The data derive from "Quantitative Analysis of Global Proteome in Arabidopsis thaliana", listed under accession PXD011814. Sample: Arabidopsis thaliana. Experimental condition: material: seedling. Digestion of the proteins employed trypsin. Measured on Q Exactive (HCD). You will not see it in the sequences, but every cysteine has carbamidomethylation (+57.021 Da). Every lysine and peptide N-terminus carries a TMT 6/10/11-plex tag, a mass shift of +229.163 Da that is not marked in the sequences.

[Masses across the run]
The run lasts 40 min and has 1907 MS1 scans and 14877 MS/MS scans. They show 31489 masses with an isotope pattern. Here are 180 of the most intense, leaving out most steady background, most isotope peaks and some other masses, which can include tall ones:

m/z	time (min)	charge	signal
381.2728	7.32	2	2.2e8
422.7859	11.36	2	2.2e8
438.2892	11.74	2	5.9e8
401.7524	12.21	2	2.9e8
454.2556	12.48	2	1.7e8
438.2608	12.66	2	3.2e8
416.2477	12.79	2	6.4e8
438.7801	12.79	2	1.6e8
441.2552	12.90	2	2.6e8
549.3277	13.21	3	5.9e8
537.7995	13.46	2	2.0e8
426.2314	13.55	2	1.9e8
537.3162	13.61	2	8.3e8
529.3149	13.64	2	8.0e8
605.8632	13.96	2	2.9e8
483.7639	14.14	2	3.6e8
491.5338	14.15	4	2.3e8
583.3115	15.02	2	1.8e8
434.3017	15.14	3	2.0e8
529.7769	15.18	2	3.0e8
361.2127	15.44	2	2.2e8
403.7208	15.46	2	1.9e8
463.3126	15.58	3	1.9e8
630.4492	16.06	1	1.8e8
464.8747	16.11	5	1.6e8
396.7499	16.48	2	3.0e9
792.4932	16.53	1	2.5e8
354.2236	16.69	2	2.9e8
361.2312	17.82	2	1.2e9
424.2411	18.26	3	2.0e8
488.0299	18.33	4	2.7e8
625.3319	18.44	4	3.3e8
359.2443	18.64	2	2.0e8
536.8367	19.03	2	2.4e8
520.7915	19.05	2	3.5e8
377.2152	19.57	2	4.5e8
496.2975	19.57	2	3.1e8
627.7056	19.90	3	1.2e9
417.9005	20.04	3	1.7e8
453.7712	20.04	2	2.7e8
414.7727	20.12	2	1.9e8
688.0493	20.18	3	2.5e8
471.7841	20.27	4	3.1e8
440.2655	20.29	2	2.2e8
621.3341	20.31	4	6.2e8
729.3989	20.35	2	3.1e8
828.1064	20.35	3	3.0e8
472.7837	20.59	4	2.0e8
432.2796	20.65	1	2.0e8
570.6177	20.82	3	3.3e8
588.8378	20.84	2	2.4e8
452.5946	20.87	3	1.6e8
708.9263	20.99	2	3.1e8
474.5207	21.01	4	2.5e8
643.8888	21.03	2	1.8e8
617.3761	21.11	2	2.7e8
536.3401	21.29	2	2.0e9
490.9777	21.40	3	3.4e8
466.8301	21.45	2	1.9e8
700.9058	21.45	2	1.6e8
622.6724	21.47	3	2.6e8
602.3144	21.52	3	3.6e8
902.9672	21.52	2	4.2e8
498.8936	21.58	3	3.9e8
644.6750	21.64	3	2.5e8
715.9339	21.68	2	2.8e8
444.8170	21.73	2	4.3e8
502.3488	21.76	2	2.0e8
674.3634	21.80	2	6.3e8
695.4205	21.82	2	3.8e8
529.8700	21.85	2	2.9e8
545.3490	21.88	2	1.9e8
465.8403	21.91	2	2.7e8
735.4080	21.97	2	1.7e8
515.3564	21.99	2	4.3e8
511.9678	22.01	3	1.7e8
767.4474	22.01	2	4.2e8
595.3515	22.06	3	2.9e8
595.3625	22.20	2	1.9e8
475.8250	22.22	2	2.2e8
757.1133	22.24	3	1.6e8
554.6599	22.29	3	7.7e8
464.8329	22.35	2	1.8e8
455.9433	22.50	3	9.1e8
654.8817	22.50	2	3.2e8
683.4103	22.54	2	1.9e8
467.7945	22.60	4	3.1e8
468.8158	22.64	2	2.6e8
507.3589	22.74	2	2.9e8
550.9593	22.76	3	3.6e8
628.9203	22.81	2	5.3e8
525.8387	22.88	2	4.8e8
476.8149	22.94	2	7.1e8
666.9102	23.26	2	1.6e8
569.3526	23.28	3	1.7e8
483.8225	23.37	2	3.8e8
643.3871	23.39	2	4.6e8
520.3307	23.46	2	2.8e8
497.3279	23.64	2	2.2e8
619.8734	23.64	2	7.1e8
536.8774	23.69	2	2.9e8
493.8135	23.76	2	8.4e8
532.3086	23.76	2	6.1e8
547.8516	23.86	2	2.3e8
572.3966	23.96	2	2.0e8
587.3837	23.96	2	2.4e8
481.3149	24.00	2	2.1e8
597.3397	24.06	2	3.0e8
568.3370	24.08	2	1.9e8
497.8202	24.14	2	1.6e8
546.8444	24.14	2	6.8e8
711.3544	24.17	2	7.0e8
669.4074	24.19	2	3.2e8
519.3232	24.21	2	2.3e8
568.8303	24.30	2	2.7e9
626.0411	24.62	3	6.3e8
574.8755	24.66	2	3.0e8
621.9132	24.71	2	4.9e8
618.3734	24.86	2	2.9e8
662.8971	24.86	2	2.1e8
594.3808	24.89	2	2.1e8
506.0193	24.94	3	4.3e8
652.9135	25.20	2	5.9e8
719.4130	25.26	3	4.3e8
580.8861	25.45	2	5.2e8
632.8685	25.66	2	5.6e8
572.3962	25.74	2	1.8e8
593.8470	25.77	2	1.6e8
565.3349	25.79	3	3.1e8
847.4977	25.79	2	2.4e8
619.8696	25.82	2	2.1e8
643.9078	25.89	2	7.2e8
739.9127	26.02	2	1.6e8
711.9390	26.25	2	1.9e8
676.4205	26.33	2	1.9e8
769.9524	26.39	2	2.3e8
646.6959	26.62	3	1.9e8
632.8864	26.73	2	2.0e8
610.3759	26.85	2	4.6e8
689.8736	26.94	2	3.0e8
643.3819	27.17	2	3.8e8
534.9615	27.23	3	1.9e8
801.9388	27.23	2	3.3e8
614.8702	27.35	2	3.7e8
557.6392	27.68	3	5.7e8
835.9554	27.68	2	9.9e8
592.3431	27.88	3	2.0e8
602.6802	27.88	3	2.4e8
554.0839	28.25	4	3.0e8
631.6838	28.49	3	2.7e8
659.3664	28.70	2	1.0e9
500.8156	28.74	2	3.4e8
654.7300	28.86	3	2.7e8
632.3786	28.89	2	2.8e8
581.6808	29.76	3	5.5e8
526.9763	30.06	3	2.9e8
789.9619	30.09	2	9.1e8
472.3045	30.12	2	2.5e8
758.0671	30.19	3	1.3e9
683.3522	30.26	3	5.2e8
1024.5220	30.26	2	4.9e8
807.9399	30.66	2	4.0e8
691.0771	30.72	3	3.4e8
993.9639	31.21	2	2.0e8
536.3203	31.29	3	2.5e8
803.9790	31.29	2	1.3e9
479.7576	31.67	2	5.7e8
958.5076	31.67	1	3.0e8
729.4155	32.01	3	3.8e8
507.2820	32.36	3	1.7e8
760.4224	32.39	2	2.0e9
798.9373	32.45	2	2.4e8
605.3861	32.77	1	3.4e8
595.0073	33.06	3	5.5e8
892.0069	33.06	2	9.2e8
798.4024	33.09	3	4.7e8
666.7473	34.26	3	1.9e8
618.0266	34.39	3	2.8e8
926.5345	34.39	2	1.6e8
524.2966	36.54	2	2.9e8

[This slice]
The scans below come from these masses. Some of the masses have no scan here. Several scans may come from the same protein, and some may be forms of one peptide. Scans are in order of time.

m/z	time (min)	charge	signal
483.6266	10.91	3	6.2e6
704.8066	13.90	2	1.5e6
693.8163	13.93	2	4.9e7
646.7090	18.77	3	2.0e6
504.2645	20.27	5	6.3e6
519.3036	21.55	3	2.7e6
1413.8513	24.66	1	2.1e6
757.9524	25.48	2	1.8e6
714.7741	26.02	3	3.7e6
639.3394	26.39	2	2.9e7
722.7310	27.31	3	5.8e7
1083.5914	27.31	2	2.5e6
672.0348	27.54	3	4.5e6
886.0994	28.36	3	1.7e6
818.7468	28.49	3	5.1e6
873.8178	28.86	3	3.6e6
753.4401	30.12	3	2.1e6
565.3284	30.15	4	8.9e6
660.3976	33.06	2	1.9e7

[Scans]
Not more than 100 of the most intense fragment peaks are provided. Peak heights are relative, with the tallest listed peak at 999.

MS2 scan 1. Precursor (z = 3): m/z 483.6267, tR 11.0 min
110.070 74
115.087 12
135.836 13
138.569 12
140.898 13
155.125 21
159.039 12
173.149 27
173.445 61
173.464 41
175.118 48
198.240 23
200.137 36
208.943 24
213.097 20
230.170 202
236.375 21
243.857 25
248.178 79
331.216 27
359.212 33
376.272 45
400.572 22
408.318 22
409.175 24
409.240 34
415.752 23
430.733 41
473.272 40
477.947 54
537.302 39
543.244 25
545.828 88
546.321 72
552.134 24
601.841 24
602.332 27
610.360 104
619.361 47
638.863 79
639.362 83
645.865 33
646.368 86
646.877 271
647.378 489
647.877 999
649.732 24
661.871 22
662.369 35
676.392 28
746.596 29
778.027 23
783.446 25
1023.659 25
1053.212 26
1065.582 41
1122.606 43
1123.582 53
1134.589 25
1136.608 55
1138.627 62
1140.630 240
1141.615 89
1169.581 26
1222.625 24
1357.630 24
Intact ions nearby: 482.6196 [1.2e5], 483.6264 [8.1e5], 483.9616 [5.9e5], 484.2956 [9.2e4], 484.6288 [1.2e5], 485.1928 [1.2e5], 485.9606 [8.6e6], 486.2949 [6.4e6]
Candidates: unidentified

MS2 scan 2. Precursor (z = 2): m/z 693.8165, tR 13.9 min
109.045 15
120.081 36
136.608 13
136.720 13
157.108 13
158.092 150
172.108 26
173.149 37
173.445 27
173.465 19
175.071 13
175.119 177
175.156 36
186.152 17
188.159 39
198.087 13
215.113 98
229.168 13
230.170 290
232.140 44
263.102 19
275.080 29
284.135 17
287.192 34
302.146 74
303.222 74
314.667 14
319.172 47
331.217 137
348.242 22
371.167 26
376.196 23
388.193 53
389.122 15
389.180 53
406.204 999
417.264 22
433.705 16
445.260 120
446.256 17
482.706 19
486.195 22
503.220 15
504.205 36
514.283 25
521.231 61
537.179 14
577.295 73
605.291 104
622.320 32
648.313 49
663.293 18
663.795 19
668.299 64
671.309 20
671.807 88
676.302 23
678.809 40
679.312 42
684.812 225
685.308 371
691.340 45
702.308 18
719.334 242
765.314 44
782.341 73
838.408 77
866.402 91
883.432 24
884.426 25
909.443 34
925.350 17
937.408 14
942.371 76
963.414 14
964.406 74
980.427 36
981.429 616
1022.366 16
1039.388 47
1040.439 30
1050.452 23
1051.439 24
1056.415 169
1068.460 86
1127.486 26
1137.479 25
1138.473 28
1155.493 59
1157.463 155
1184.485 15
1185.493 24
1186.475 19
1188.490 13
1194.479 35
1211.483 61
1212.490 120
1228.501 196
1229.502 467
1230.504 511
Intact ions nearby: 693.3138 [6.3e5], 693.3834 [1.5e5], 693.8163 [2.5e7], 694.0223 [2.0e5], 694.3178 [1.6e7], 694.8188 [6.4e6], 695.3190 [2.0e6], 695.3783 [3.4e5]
Candidates:
  TNCNFDSSGR (confidence 0.99)
Fragment ions: 120.081 [Imm-F] | 157.108 [y1-H2O] | 158.092 [y1-NH3] | 175.071 [int. SS] | 175.119 [y1] | 215.113 [y2-NH3] | 230.170 [cleaved tag] | 232.140 [y2] | 263.102 [int. FD] | 275.080 [int. NC] | 302.146 [y3-NH3] | 303.222 [a1] | 319.172 [y3] | 331.217 [b1] | 388.193 [y4-H2O] | 389.122 [int. NCN] | 389.180 [y4-NH3] | 406.204 [y4] | 417.264 [a2] | 445.260 [b2] | 503.220 [y5-H2O] | 504.205 [y5-NH3] | 521.231 [y5] | 537.179 [int. CNFD] | 577.295 [a3] | 605.291 [b3] | 668.299 [y6] | 684.812 [p-H2O²⁺] | 685.308 [p-NH3²⁺] | 691.340 [a4] | 702.308 [b4-NH3] | 719.334 [b4] | 765.314 [y7-NH3] | 782.341 [y7] | 838.408 [a5] | 866.402 [b5] | 925.350 [y8-NH3] | 942.371 [y8] | 963.414 [b6-H2O] | 964.406 [b6-NH3] | 981.429 [b6] | 1039.388 [y9-NH3] | 1050.452 [b7-H2O] | 1051.439 [b7-NH3] | 1056.415 [y9] | 1068.460 [b7] | 1137.479 [b8-H2O] | 1138.473 [b8-NH3] | 1155.493 [b8]

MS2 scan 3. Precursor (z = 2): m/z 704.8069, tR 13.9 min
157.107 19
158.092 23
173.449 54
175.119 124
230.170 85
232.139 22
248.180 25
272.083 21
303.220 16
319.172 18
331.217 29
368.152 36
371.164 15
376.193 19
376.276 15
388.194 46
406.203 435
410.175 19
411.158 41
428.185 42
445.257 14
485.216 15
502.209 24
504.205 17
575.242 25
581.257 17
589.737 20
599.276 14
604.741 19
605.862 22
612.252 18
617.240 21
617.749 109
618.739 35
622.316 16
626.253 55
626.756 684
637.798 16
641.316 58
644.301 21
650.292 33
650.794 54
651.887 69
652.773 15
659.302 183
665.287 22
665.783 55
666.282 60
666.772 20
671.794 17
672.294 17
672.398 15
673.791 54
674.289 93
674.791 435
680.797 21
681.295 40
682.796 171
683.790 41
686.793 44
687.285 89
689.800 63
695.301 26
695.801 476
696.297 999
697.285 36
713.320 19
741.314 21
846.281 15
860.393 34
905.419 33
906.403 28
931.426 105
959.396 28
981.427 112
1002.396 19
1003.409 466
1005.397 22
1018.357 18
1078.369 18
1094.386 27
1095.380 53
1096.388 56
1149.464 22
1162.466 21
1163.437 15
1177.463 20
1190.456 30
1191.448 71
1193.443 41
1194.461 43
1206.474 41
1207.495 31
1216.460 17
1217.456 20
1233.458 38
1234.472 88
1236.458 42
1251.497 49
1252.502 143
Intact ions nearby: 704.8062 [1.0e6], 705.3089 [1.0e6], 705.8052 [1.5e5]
Compared with scan 2, this peptide measures about 21.98 Da heavier. Shared peaks include that scan's b1, b2, y1, y2, y3 and y4. Moved by the same mass: that scan's b6 to 1003.409, b8 to 1177.463.
Candidates:
  TNCNFDSSGR with a sodium ion in place of a proton (+21.982 Da) (unlocalised) (confidence 0.90)
Fragment ions: 157.107 [y1-H2O] | 158.092 [y1-NH3] | 175.119 [y1] | 230.170 [cleaved tag] | 232.139 [y2] | 303.220 [a1] | 319.172 [y3] | 331.217 [b1] | 388.194 [y4-H2O] | 406.203 [y4] | 445.257 [b2] | 695.801 [p-H2O²⁺] | 696.297 [p-NH3²⁺] | 1003.409 [b6] | 1177.463 [b8] | 1217.456 [b9-NH3]

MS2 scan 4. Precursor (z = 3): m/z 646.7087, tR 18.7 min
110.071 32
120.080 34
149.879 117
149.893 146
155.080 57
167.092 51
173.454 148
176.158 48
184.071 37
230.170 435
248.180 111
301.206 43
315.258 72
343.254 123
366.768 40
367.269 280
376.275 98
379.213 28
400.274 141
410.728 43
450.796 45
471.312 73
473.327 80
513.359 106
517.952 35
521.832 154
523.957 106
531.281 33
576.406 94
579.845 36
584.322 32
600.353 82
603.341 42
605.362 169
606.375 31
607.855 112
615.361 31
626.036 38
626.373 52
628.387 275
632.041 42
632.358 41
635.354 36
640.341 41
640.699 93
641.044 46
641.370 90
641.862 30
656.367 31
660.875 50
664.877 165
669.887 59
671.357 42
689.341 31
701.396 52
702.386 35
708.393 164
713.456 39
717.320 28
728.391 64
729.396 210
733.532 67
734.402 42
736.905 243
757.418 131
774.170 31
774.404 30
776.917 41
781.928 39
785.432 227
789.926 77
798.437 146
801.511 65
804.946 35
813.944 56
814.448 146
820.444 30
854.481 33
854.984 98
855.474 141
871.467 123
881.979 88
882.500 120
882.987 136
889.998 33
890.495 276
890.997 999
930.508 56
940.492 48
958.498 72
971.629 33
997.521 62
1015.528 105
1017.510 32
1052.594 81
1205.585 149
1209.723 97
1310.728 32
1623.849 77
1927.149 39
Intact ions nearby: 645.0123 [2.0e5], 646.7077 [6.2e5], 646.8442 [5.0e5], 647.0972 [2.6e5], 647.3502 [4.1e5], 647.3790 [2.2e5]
Candidates: unidentified

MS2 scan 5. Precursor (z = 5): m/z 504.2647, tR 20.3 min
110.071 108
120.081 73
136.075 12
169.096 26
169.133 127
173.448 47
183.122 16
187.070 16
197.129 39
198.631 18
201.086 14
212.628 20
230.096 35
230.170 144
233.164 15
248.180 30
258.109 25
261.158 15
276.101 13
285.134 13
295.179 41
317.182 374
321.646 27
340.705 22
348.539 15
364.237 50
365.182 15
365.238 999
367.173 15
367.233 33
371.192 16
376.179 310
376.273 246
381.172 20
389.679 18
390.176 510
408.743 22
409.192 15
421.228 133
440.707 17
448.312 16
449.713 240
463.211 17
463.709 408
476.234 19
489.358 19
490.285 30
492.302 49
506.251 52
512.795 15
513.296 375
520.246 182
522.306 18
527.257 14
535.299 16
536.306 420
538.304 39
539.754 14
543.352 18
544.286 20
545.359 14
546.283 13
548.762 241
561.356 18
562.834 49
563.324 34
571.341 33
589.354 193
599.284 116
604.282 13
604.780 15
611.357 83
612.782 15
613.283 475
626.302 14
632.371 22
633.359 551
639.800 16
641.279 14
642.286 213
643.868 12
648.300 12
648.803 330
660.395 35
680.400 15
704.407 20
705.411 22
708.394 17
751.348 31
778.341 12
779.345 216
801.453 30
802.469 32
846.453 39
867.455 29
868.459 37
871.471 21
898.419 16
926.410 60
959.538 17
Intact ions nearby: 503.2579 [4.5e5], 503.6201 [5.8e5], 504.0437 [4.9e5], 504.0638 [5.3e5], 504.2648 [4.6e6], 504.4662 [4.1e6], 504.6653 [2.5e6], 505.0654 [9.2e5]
Candidates: no reliable match

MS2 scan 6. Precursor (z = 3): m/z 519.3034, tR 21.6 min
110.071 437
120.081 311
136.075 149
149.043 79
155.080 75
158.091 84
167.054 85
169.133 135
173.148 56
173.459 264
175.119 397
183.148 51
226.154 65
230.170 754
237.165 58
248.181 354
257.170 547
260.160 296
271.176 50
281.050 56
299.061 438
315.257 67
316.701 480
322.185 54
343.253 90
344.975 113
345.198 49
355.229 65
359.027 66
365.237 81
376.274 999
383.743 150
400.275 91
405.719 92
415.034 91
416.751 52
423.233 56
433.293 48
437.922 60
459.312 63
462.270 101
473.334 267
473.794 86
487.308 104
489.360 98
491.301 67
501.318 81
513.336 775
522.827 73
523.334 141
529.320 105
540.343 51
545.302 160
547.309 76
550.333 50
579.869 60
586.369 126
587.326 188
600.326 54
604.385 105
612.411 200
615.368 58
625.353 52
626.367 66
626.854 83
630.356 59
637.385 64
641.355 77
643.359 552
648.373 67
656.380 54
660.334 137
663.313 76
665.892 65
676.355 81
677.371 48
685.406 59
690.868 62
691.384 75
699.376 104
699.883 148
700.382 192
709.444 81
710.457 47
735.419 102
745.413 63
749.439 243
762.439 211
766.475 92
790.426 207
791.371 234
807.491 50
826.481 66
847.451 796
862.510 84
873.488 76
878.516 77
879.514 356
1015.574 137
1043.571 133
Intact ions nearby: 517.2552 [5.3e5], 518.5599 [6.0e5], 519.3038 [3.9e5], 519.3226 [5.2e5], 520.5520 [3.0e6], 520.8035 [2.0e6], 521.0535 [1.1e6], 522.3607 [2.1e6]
Candidates:
  IGEGGFGPVHK (confidence 0.95)
Fragment ions: 110.071 [Imm-H] | 120.081 [Imm-F] | 230.170 [cleaved tag] | 257.170 [y2²⁺] | 315.257 [a1] | 343.253 [b1] | 355.229 [y4²⁺] | 376.274 [y1] | 383.743 [y5²⁺] | 400.275 [b2] | 501.318 [a3] | 513.336 [y2] | 529.320 [b3] | 615.368 [a5] | 625.353 [b5-H2O] | 643.359 [b5] | 766.475 [y5] | 790.426 [b6] | 847.451 [b7] | 1015.574 [a9] | 1043.571 [b9]

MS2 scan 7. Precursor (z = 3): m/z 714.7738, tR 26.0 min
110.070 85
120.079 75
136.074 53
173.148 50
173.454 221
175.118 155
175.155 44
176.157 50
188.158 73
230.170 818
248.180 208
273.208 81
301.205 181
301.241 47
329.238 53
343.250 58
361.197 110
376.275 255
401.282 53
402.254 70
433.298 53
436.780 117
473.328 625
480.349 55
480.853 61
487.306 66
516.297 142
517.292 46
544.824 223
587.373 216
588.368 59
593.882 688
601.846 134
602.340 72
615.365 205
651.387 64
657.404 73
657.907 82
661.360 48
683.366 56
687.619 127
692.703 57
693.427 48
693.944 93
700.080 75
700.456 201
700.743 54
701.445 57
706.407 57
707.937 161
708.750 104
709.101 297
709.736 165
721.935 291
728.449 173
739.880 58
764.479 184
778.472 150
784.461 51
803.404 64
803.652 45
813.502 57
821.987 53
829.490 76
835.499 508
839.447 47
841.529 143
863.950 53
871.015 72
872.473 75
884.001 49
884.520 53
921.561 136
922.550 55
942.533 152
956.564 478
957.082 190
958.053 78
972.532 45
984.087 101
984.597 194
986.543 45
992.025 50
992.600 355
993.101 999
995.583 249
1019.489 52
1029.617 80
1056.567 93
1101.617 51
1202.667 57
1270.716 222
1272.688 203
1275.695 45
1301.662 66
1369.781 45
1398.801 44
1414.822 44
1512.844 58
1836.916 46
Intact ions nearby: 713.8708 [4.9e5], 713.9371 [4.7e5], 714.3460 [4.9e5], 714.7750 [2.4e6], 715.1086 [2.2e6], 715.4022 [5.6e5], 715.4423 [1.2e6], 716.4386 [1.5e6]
Candidates:
  ATNVLLDKELNPK (confidence 0.99)
Fragment ions: 230.170 [cleaved tag] | 273.208 [a1] | 301.205 [b1] | 376.275 [y1] | 402.254 [b2] | 473.328 [y2] | 516.297 [b3] | 587.373 [y3] | 593.882 [y6²⁺] | 615.365 [b4] | 651.387 [y7²⁺] | 657.404 [b8²⁺] | 657.907 [b8²⁺ 13C] | 700.456 [y4] | 707.937 [y8²⁺] | 709.101 [p-NH3³⁺] | 721.935 [b9²⁺] | 728.449 [b5] | 764.479 [y9²⁺] | 778.472 [b10²⁺] | 829.490 [y5] | 835.499 [b11²⁺] | 841.529 [b6] | 921.561 [y12²⁺] | 956.564 [b7]

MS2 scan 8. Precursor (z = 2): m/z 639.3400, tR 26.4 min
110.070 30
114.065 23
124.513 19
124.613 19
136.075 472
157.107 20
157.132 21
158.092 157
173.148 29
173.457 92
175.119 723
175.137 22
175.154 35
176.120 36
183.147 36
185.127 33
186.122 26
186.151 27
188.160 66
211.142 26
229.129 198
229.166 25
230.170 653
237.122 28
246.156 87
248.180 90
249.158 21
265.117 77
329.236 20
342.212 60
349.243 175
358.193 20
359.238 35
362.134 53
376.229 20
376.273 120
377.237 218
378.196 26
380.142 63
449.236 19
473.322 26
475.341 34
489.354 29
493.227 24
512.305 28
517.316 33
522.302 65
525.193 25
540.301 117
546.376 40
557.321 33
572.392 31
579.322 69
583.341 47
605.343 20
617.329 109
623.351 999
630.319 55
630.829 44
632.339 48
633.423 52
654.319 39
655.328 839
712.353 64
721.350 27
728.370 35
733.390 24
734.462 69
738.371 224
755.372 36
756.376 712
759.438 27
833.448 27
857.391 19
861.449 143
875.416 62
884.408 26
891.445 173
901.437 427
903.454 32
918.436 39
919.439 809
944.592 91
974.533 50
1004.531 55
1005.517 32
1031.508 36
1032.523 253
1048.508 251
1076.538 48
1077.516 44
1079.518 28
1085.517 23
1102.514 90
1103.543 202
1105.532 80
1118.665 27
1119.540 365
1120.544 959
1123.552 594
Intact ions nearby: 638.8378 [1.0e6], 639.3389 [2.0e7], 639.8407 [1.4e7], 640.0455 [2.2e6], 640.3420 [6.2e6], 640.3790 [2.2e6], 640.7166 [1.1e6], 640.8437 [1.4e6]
Candidates:
  FYDTYIAR (confidence 0.99)
Fragment ions: 136.075 [Imm-Y] | 157.107 [y1-H2O] | 157.132 [int. IA-CO] | 158.092 [y1-NH3] | 175.119 [y1] | 185.127 [int. IA] | 229.129 [y2-NH3] | 230.170 [cleaved tag] | 237.122 [int. TY-CO] | 246.156 [y2] | 265.117 [int. TY] | 342.212 [y3-NH3] | 349.243 [a1] | 359.238 [y3] | 362.134 [int. YDT-H2O] | 377.237 [b1] | 380.142 [int. YDT] | 449.236 [int. TYIA] | 493.227 [int. DTYI] | 512.305 [a2] | 522.302 [y4] | 540.301 [b2] | 605.343 [y5-H2O] | 623.351 [y5] | 630.829 [p-NH3²⁺] | 655.328 [b3] | 721.350 [y6-NH3] | 738.371 [y6] | 756.376 [b4] | 884.408 [y7-NH3] | 891.445 [a5] | 901.437 [y7] | 919.439 [b5] | 1004.531 [a6] | 1032.523 [b6]

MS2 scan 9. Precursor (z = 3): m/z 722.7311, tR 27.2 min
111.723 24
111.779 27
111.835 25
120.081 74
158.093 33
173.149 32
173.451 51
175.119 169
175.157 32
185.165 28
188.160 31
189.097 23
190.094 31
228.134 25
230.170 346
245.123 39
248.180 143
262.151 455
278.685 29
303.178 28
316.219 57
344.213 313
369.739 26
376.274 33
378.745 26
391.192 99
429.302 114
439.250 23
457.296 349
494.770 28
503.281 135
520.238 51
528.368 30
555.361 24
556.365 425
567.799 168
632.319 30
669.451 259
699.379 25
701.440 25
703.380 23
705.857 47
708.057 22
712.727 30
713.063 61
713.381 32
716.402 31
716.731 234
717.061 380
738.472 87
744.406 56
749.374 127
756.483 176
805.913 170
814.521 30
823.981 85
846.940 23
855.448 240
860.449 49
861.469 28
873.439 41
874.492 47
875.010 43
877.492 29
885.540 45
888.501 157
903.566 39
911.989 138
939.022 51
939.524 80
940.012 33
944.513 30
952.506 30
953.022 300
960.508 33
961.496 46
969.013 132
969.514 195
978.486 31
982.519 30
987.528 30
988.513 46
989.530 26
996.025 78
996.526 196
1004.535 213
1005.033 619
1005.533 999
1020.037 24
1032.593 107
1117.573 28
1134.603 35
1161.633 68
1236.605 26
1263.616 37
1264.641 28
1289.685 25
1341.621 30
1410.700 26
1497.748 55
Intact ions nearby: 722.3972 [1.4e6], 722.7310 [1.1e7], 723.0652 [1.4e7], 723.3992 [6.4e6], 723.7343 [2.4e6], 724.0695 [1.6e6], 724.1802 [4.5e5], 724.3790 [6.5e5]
Candidates:
  NIVISFEEQKEESR (confidence 0.99)
Fragment ions: 120.081 [Imm-F] | 158.093 [y1-NH3] | 175.119 [y1] | 230.170 [cleaved tag] | 245.123 [y2-NH3] | 262.151 [y2] | 316.219 [a1] | 344.213 [b1] | 391.192 [y3] | 429.302 [a2] | 439.250 [y5²⁺] | 457.296 [b2] | 494.770 [y6-NH3²⁺] | 503.281 [y6²⁺] | 520.238 [y4] | 528.368 [a3] | 556.365 [b3] | 567.799 [y7²⁺] | 632.319 [y8²⁺] | 669.451 [b4] | 703.380 [int. KEES] | 705.857 [y9²⁺] | 716.731 [p-H2O³⁺] | 717.061 [p-NH3³⁺] | 738.472 [b5-H2O] | 744.406 [int. EEQK] | 749.374 [y10²⁺] | 756.483 [b5] | 805.913 [y11²⁺] | 823.981 [b10²⁺] | 846.940 [y12-NH3²⁺] | 855.448 [y12²⁺] | 877.492 [y5] | 885.540 [b6-H2O] | 888.501 [b11²⁺] | 911.989 [y13²⁺] | 944.513 [b12-NH3²⁺] | 953.022 [b12²⁺] | 987.528 [y6-H2O] | 988.513 [y6-NH3] | 996.526 [b13²⁺] | 1032.593 [b7] | 1117.573 [y7-NH3] | 1134.603 [y7] | 1161.633 [b8] | 1289.685 [b9] | 1410.700 [y9] | 1497.748 [y10]

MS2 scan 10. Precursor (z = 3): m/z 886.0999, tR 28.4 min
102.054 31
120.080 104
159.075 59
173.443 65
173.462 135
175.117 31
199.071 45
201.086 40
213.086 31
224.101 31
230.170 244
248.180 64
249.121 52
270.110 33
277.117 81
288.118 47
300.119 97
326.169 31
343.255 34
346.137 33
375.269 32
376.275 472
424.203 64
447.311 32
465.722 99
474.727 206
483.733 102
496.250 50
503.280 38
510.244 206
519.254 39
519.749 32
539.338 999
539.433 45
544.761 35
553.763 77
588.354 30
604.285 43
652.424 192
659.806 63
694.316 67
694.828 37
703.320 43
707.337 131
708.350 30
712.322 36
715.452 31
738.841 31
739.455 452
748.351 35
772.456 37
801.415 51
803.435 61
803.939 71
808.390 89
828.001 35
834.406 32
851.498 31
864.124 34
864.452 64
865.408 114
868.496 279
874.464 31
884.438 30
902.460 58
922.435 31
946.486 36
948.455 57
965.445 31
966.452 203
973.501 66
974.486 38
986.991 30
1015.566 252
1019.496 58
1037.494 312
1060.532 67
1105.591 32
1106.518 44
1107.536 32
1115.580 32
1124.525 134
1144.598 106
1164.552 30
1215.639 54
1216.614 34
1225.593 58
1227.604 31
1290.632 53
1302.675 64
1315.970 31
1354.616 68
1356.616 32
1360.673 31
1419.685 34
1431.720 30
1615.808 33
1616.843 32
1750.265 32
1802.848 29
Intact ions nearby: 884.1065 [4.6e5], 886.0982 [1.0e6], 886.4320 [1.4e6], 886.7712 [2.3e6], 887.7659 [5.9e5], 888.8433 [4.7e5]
Candidates:
  LCGM[Oxidation]TGTASTESAEFESIYK (confidence 0.99)
Fragment ions: 102.054 [Imm-E] | 120.080 [Imm-F] | 159.075 [int. TG] | 201.086 [int. AE] | 230.170 [cleaved tag] | 249.121 [int. EF-CO] | 270.110 [int. ESA-H2O] | 277.117 [int. EF] | 288.118 [int. ESA] | 343.255 [b1] | 376.275 [y1] | 503.280 [b2] | 539.338 [y2] | 652.424 [y3] | 707.337 [b4] | 739.455 [y4] | 801.415 [b6-CH4SO] | 808.390 [b5] | 865.408 [b6] | 868.496 [y5] | 902.460 [b7-CH4SO] | 948.455 [b7-H2O] | 966.452 [b7] | 973.501 [b8-CH4SO] | 1015.566 [y6] | 1037.494 [b8] | 1060.532 [b9-CH4SO] | 1106.518 [b9-H2O] | 1124.525 [b9] | 1144.598 [y7] | 1215.639 [y8] | 1302.675 [y9] | 1354.616 [b11] | 1431.720 [y10]

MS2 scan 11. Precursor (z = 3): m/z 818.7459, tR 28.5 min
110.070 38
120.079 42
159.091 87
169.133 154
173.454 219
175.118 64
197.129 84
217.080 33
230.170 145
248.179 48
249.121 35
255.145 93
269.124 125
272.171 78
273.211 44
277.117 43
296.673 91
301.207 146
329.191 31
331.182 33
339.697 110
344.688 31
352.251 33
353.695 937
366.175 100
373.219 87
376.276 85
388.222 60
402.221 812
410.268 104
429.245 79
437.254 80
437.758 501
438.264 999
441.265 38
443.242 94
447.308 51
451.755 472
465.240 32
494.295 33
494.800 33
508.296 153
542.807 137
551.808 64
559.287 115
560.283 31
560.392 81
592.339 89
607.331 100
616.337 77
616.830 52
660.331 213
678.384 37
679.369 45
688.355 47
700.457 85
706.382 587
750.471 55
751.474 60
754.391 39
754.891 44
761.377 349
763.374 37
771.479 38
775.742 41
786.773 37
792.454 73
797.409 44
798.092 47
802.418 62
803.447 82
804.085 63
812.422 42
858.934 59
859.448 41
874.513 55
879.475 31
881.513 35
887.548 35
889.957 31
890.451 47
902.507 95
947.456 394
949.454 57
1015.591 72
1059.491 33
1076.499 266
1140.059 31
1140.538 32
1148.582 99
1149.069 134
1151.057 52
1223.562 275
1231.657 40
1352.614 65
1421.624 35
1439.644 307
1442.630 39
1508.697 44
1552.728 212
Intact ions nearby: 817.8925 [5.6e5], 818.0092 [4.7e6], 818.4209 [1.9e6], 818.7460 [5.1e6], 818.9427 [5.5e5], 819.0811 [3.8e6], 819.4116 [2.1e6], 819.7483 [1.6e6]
Candidates:
  AHPGNPVISEFEWTTGETPR (confidence 0.99)
Fragment ions: 110.070 [Imm-H] | 120.079 [Imm-F] | 159.091 [Imm-W] | 169.133 [int. PV-CO] | 175.118 [y1] | 197.129 [int. PV] | 217.080 [int. SE] | 230.170 [cleaved tag] | 249.121 [int. EF-CO] | 255.145 [y2-NH3] | 269.124 [int. PGN] | 272.171 [y2] | 273.211 [a1] | 277.117 [int. EF] | 296.673 [b4²⁺] | 301.207 [b1] | 344.688 [b5-H2O²⁺] | 353.695 [b5²⁺] | 366.175 [int. PGNP] | 373.219 [y3] | 402.221 [b6²⁺] | 410.268 [a2] | 438.264 [b2] | 443.242 [b7-NH3²⁺] | 451.755 [b7²⁺] | 508.296 [b8²⁺] | 542.807 [b9-H2O²⁺] | 551.808 [b9²⁺] | 559.287 [y5] | 592.339 [b4] | 607.331 [b10-H2O²⁺] | 616.337 [b10²⁺] | 660.331 [y6] | 678.384 [a5] | 706.382 [b5] | 754.391 [b12²⁺] | 754.891 [b12²⁺ 13C] | 761.377 [y7] | 874.513 [a7] | 902.507 [b7] | 947.456 [y8] | 1015.591 [b8] | 1076.499 [y9] | 1223.562 [y10] | 1231.657 [b10] | 1352.614 [y11] | 1421.624 [y12-H2O] | 1439.644 [y12] | 1552.728 [y13]

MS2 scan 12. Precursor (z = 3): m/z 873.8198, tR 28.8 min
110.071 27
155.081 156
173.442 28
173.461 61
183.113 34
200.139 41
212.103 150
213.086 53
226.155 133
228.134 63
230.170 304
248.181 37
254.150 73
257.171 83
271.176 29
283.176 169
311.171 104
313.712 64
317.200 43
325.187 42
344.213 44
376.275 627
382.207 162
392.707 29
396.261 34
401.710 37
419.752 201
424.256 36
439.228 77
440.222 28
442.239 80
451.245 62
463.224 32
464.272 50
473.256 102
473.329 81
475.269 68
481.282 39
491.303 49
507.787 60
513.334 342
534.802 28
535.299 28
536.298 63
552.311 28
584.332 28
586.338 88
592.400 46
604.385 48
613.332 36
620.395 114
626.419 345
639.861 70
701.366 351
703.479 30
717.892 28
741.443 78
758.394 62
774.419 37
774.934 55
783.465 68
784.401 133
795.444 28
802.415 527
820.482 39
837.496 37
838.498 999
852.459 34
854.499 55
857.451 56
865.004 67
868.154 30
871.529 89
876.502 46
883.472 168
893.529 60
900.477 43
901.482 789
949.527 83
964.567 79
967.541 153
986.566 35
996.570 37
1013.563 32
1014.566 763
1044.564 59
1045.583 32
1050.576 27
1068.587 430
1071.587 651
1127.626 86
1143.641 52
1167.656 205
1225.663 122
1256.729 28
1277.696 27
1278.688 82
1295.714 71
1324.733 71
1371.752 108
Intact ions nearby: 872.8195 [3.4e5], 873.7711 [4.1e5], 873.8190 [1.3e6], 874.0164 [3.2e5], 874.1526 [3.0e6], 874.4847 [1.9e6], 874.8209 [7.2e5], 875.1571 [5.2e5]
Candidates:
  NELDTVLGPGVQVTEPDLHK (confidence 0.65)
  NEIDTVLGPGVQVTEPDLHK (confidence 0.35)
Fragment ions, taking the likeliest candidate: 110.071 [Imm-H] | 155.081 [int. GP] | 200.139 [int. VQ-CO] | 212.103 [int. GPG] | 213.086 [int. PD] | 228.134 [int. VQ] | 230.170 [cleaved tag] | 254.150 [int. PGV] | 257.171 [y2²⁺] | 311.171 [int. GPGV] | 313.712 [y3²⁺] | 325.187 [int. LGPG] | 344.213 [b1] | 376.275 [y1] | 382.207 [int. PGVQ] | 419.752 [y5²⁺] | 473.256 [b2] | 475.269 [y6-H2O²⁺] | 513.334 [y2] | 534.802 [y7²⁺] | 535.299 [y7²⁺ 13C] | 584.332 [y8²⁺] | 586.338 [b3] | 626.419 [y3] | 701.366 [b4] | 717.892 [y11-NH3²⁺] | 741.443 [y4] | 774.419 [a5] | 774.934 [y12²⁺] | 784.401 [b5-H2O] | 802.415 [b5] | 820.482 [y5-H2O] | 838.498 [y5] | 883.472 [b6-H2O] | 901.482 [b6] | 949.527 [y6-H2O] | 967.541 [y6] | 986.566 [a7] | 1014.566 [b7] | 1050.576 [y7-H2O] | 1068.587 [y7] | 1071.587 [b8] | 1167.656 [y8] | 1225.663 [b10] | 1277.696 [y9-H2O] | 1278.688 [y9-NH3] | 1295.714 [y9] | 1324.733 [b11]

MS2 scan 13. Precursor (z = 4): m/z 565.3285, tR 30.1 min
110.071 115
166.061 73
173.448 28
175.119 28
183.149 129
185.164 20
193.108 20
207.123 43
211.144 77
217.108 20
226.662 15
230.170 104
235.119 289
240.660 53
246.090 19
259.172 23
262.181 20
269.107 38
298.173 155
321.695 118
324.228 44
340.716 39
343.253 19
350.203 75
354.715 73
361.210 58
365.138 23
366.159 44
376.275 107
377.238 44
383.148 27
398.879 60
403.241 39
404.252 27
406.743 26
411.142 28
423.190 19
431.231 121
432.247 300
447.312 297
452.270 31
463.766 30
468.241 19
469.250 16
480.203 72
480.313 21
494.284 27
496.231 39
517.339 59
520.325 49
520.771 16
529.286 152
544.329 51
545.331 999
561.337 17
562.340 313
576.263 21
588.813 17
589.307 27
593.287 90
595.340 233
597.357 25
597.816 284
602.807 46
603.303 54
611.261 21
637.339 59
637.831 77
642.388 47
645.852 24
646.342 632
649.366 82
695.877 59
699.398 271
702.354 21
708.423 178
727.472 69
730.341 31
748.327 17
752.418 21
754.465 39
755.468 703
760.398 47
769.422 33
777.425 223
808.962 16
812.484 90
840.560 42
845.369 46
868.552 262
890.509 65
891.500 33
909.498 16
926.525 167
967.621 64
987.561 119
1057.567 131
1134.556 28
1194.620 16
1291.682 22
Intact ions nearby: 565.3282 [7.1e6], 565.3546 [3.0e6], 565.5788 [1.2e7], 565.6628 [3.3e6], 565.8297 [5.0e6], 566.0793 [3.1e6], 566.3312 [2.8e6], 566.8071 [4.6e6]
Candidates:
  MAIPLLVPHMNLHDAK (confidence 0.99)
Fragment ions: 110.071 [Imm-H] | 183.149 [int. IP-CO] | 207.123 [int. PH-CO] | 211.144 [int. IP] | 230.170 [cleaved tag] | 235.119 [int. PH] | 246.090 [int. MN] | 269.107 [int. HM] | 324.228 [int. IPL] | 350.203 [y4²⁺] | 361.210 [b1] | 366.159 [int. PHM] | 376.275 [y1] | 383.148 [int. HMN] | 398.879 [y8³⁺] | 404.252 [a2] | 406.743 [y5²⁺] | 431.231 [y9³⁺] | 432.247 [b2] | 447.312 [y2] | 463.766 [y6²⁺] | 480.203 [int. PHMN] | 496.231 [int. HMNL] | 517.339 [a3] | 520.771 [y7-NH3²⁺] | 529.286 [y7²⁺] | 544.329 [y3-H2O] | 545.331 [b3] | 562.340 [y3] | 588.813 [y8-H2O²⁺] | 589.307 [y8-NH3²⁺] | 593.287 [int. PHMNL] | 597.816 [y8²⁺] | 637.339 [y9-H2O²⁺] | 637.831 [y9-NH3²⁺] | 642.388 [b4] | 646.342 [y9²⁺] | 695.877 [y10²⁺] | 699.398 [y4] | 727.472 [a5] | 730.341 [int. PHMNLH] | 752.418 [y11²⁺] | 755.468 [b5] | 808.962 [y12²⁺] | 812.484 [y5] | 840.560 [a6] | 868.552 [b6] | 909.498 [y6-NH3] | 926.525 [y6] | 967.621 [b7] | 1057.567 [y7] | 1194.620 [y8] | 1291.682 [y9]
Probably mixed in: LHDLPIQEFVVR [z=3] - 175.119 [y1] | 480.313 [b2] | 520.325 [y4] | 595.340 [b3] | 649.366 [y5] | 708.423 [b4] | 777.425 [y6] | 890.509 [y7] | 987.561 [y8]

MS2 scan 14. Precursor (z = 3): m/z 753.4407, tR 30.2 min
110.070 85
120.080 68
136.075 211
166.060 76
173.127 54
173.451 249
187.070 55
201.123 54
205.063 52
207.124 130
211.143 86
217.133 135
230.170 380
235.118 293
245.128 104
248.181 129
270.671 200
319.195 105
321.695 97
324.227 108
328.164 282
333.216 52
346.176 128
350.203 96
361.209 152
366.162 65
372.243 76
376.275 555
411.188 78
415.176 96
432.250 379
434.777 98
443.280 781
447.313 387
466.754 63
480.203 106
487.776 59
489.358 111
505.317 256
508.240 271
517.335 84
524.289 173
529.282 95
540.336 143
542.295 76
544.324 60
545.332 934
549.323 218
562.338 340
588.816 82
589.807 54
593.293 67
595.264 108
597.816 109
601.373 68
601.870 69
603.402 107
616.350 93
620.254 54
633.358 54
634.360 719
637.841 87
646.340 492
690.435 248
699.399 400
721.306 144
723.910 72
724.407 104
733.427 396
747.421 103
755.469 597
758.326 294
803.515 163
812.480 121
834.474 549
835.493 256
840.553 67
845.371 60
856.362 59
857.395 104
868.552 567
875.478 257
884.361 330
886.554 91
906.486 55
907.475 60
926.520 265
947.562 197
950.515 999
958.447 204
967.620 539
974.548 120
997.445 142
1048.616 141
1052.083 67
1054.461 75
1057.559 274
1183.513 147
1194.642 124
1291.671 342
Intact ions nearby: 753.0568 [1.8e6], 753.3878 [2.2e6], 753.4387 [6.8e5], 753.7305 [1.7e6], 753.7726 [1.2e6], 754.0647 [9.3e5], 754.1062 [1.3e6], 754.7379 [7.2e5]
The same neutral mass as scan 13, at another charge and at about the same time. The peaks in common include scan 13's y4²⁺, y5, y6, y7, y7²⁺, y8²⁺, y9 and y9²⁺.
Candidates:
  MAIPLLVPHMNLHDAK (confidence 0.90)
Fragment ions: 110.070 [Imm-H] | 230.170 [cleaved tag] | 324.227 [int. IPL] | 333.216 [a1] | 350.203 [y4²⁺] | 361.209 [b1] | 366.162 [int. PHM] | 376.275 [y1] | 432.250 [b2] | 447.313 [y2] | 480.203 [int. PHMN] | 517.335 [a3] | 529.282 [y7²⁺] | 544.324 [y3-H2O] | 545.332 [b3] | 562.338 [y3] | 588.816 [y8-H2O²⁺] | 597.816 [y8²⁺] | 601.373 [b9²⁺] | 601.870 [b9²⁺ 13C] | 646.340 [y9²⁺] | 699.399 [y4] | 723.910 [b11²⁺] | 724.407 [b11²⁺ 13C] | 755.469 [b5] | 812.480 [y5] | 840.553 [a6] | 868.552 [b6] | 906.486 [b14²⁺] | 926.520 [y6] | 967.620 [b7] | 1057.559 [y7] | 1291.671 [y9]

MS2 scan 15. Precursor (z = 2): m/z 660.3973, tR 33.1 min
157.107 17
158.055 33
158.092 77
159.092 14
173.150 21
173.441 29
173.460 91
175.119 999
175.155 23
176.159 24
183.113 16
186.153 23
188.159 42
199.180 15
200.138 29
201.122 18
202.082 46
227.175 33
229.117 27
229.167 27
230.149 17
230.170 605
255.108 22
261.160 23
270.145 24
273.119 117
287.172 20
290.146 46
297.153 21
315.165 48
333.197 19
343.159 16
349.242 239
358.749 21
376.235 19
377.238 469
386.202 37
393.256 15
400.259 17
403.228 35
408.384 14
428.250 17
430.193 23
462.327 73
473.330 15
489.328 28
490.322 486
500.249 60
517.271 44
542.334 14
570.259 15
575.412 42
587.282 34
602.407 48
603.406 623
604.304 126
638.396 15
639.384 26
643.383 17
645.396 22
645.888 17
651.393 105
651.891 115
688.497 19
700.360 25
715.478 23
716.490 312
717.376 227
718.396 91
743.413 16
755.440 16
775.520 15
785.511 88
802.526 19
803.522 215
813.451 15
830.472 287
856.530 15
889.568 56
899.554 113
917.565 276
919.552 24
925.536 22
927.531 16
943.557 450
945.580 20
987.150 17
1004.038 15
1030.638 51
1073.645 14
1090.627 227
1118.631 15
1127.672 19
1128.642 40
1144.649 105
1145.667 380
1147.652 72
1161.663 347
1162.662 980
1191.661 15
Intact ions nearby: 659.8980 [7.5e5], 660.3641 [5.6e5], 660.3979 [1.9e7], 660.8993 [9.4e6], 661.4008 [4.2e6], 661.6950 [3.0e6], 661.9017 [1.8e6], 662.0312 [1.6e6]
Candidates:
  FLILSNIDR (confidence 0.99)
Fragment ions: 157.107 [y1-H2O] | 158.092 [y1-NH3] | 175.119 [y1] | 183.113 [int. LS-H2O] | 199.180 [int. LI-CO] | 201.122 [int. LS] | 202.082 [int. SN] | 227.175 [int. LI] | 229.117 [int. ID] | 230.170 [cleaved tag] | 273.119 [y2-NH3] | 290.146 [y2] | 297.153 [int. LSN-H2O] | 315.165 [int. LSN] | 343.159 [int. NID] | 349.242 [a1] | 377.238 [b1] | 386.202 [y3-NH3] | 403.228 [y3] | 428.250 [int. ILSN] | 430.193 [int. SNID] | 462.327 [a2] | 490.322 [b2] | 500.249 [y4-NH3] | 517.271 [y4] | 575.412 [a3] | 587.282 [y5-NH3] | 603.406 [b3] | 604.304 [y5] | 651.393 [p-H2O²⁺] | 651.891 [p-H2O²⁺ 13C] | 688.497 [a4] | 700.360 [y6-NH3] | 716.490 [b4] | 785.511 [b5-H2O] | 803.522 [b5] | 813.451 [y7-NH3] | 830.472 [y7] | 889.568 [a6] | 899.554 [b6-H2O] | 917.565 [b6] | 943.557 [y8] | 1127.672 [b8-H2O] | 1128.642 [b8-NH3] | 1145.667 [b8]

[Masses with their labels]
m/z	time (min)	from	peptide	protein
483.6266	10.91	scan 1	not assigned	-
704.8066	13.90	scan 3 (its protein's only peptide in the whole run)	TNCNFDSSGR + a sodium ion in place of a proton (+21.982 Da) (site open)	OSM34 (rests on one peptide)
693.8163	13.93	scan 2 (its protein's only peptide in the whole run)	TNCNFDSSGR	OSM34 (rests on one peptide)
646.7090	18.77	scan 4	not assigned	-
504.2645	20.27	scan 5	not assigned	-
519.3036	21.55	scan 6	IGEGGFGPVHK	LRR-RLK (or a close relative)
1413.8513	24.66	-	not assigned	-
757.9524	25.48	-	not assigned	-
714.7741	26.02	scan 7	ATNVLLDKELNPK	LRR-RLK
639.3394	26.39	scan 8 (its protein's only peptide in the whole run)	FYDTYIAR	FLU (rests on one peptide)
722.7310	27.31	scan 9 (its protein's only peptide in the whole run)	NIVISFEEQKEESR	rps15 (rests on one peptide)
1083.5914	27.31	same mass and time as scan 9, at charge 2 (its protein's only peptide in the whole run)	NIVISFEEQKEESR	rps15 (rests on one peptide)
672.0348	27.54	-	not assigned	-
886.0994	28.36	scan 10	LCGM[Oxidation]TGTASTESAEFESIYK	SECA1
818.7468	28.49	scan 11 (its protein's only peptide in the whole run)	AHPGNPVISEFEWTTGETPR	MBD10 (rests on one peptide)
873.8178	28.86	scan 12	NELDTVLGPGVQVTEPDLHK (I or L uncertain)	CYP73A5
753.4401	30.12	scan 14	MAIPLLVPHMNLHDAK	CYP73A5
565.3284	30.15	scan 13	MAIPLLVPHMNLHDAK	CYP73A5
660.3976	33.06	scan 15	FLILSNIDR	SECA1

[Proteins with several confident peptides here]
- Scans 6 and 7: 2 peptides of Probable leucine-rich repeat receptor-like serine/threonine-protein kinase At3g14840 (LRR-RLK, C0LGN2). These scans cover residues 678-688 and 801-813 of its 1020 residues. 1 of the peptides could also come from a close relative.
- Scans 10 and 15: 2 peptides of Protein translocase subunit SECA1, chloroplastic (SECA1, Q9SYI0). These scans cover residues 442-461 and 914-922 of its 1022 residues.
- Scans 12, 13 and 14: 2 peptides of Trans-cinnamate 4-monooxygenase (CYP73A5, P92994). These scans cover residues 334-353 and 369-384 of its 505 residues.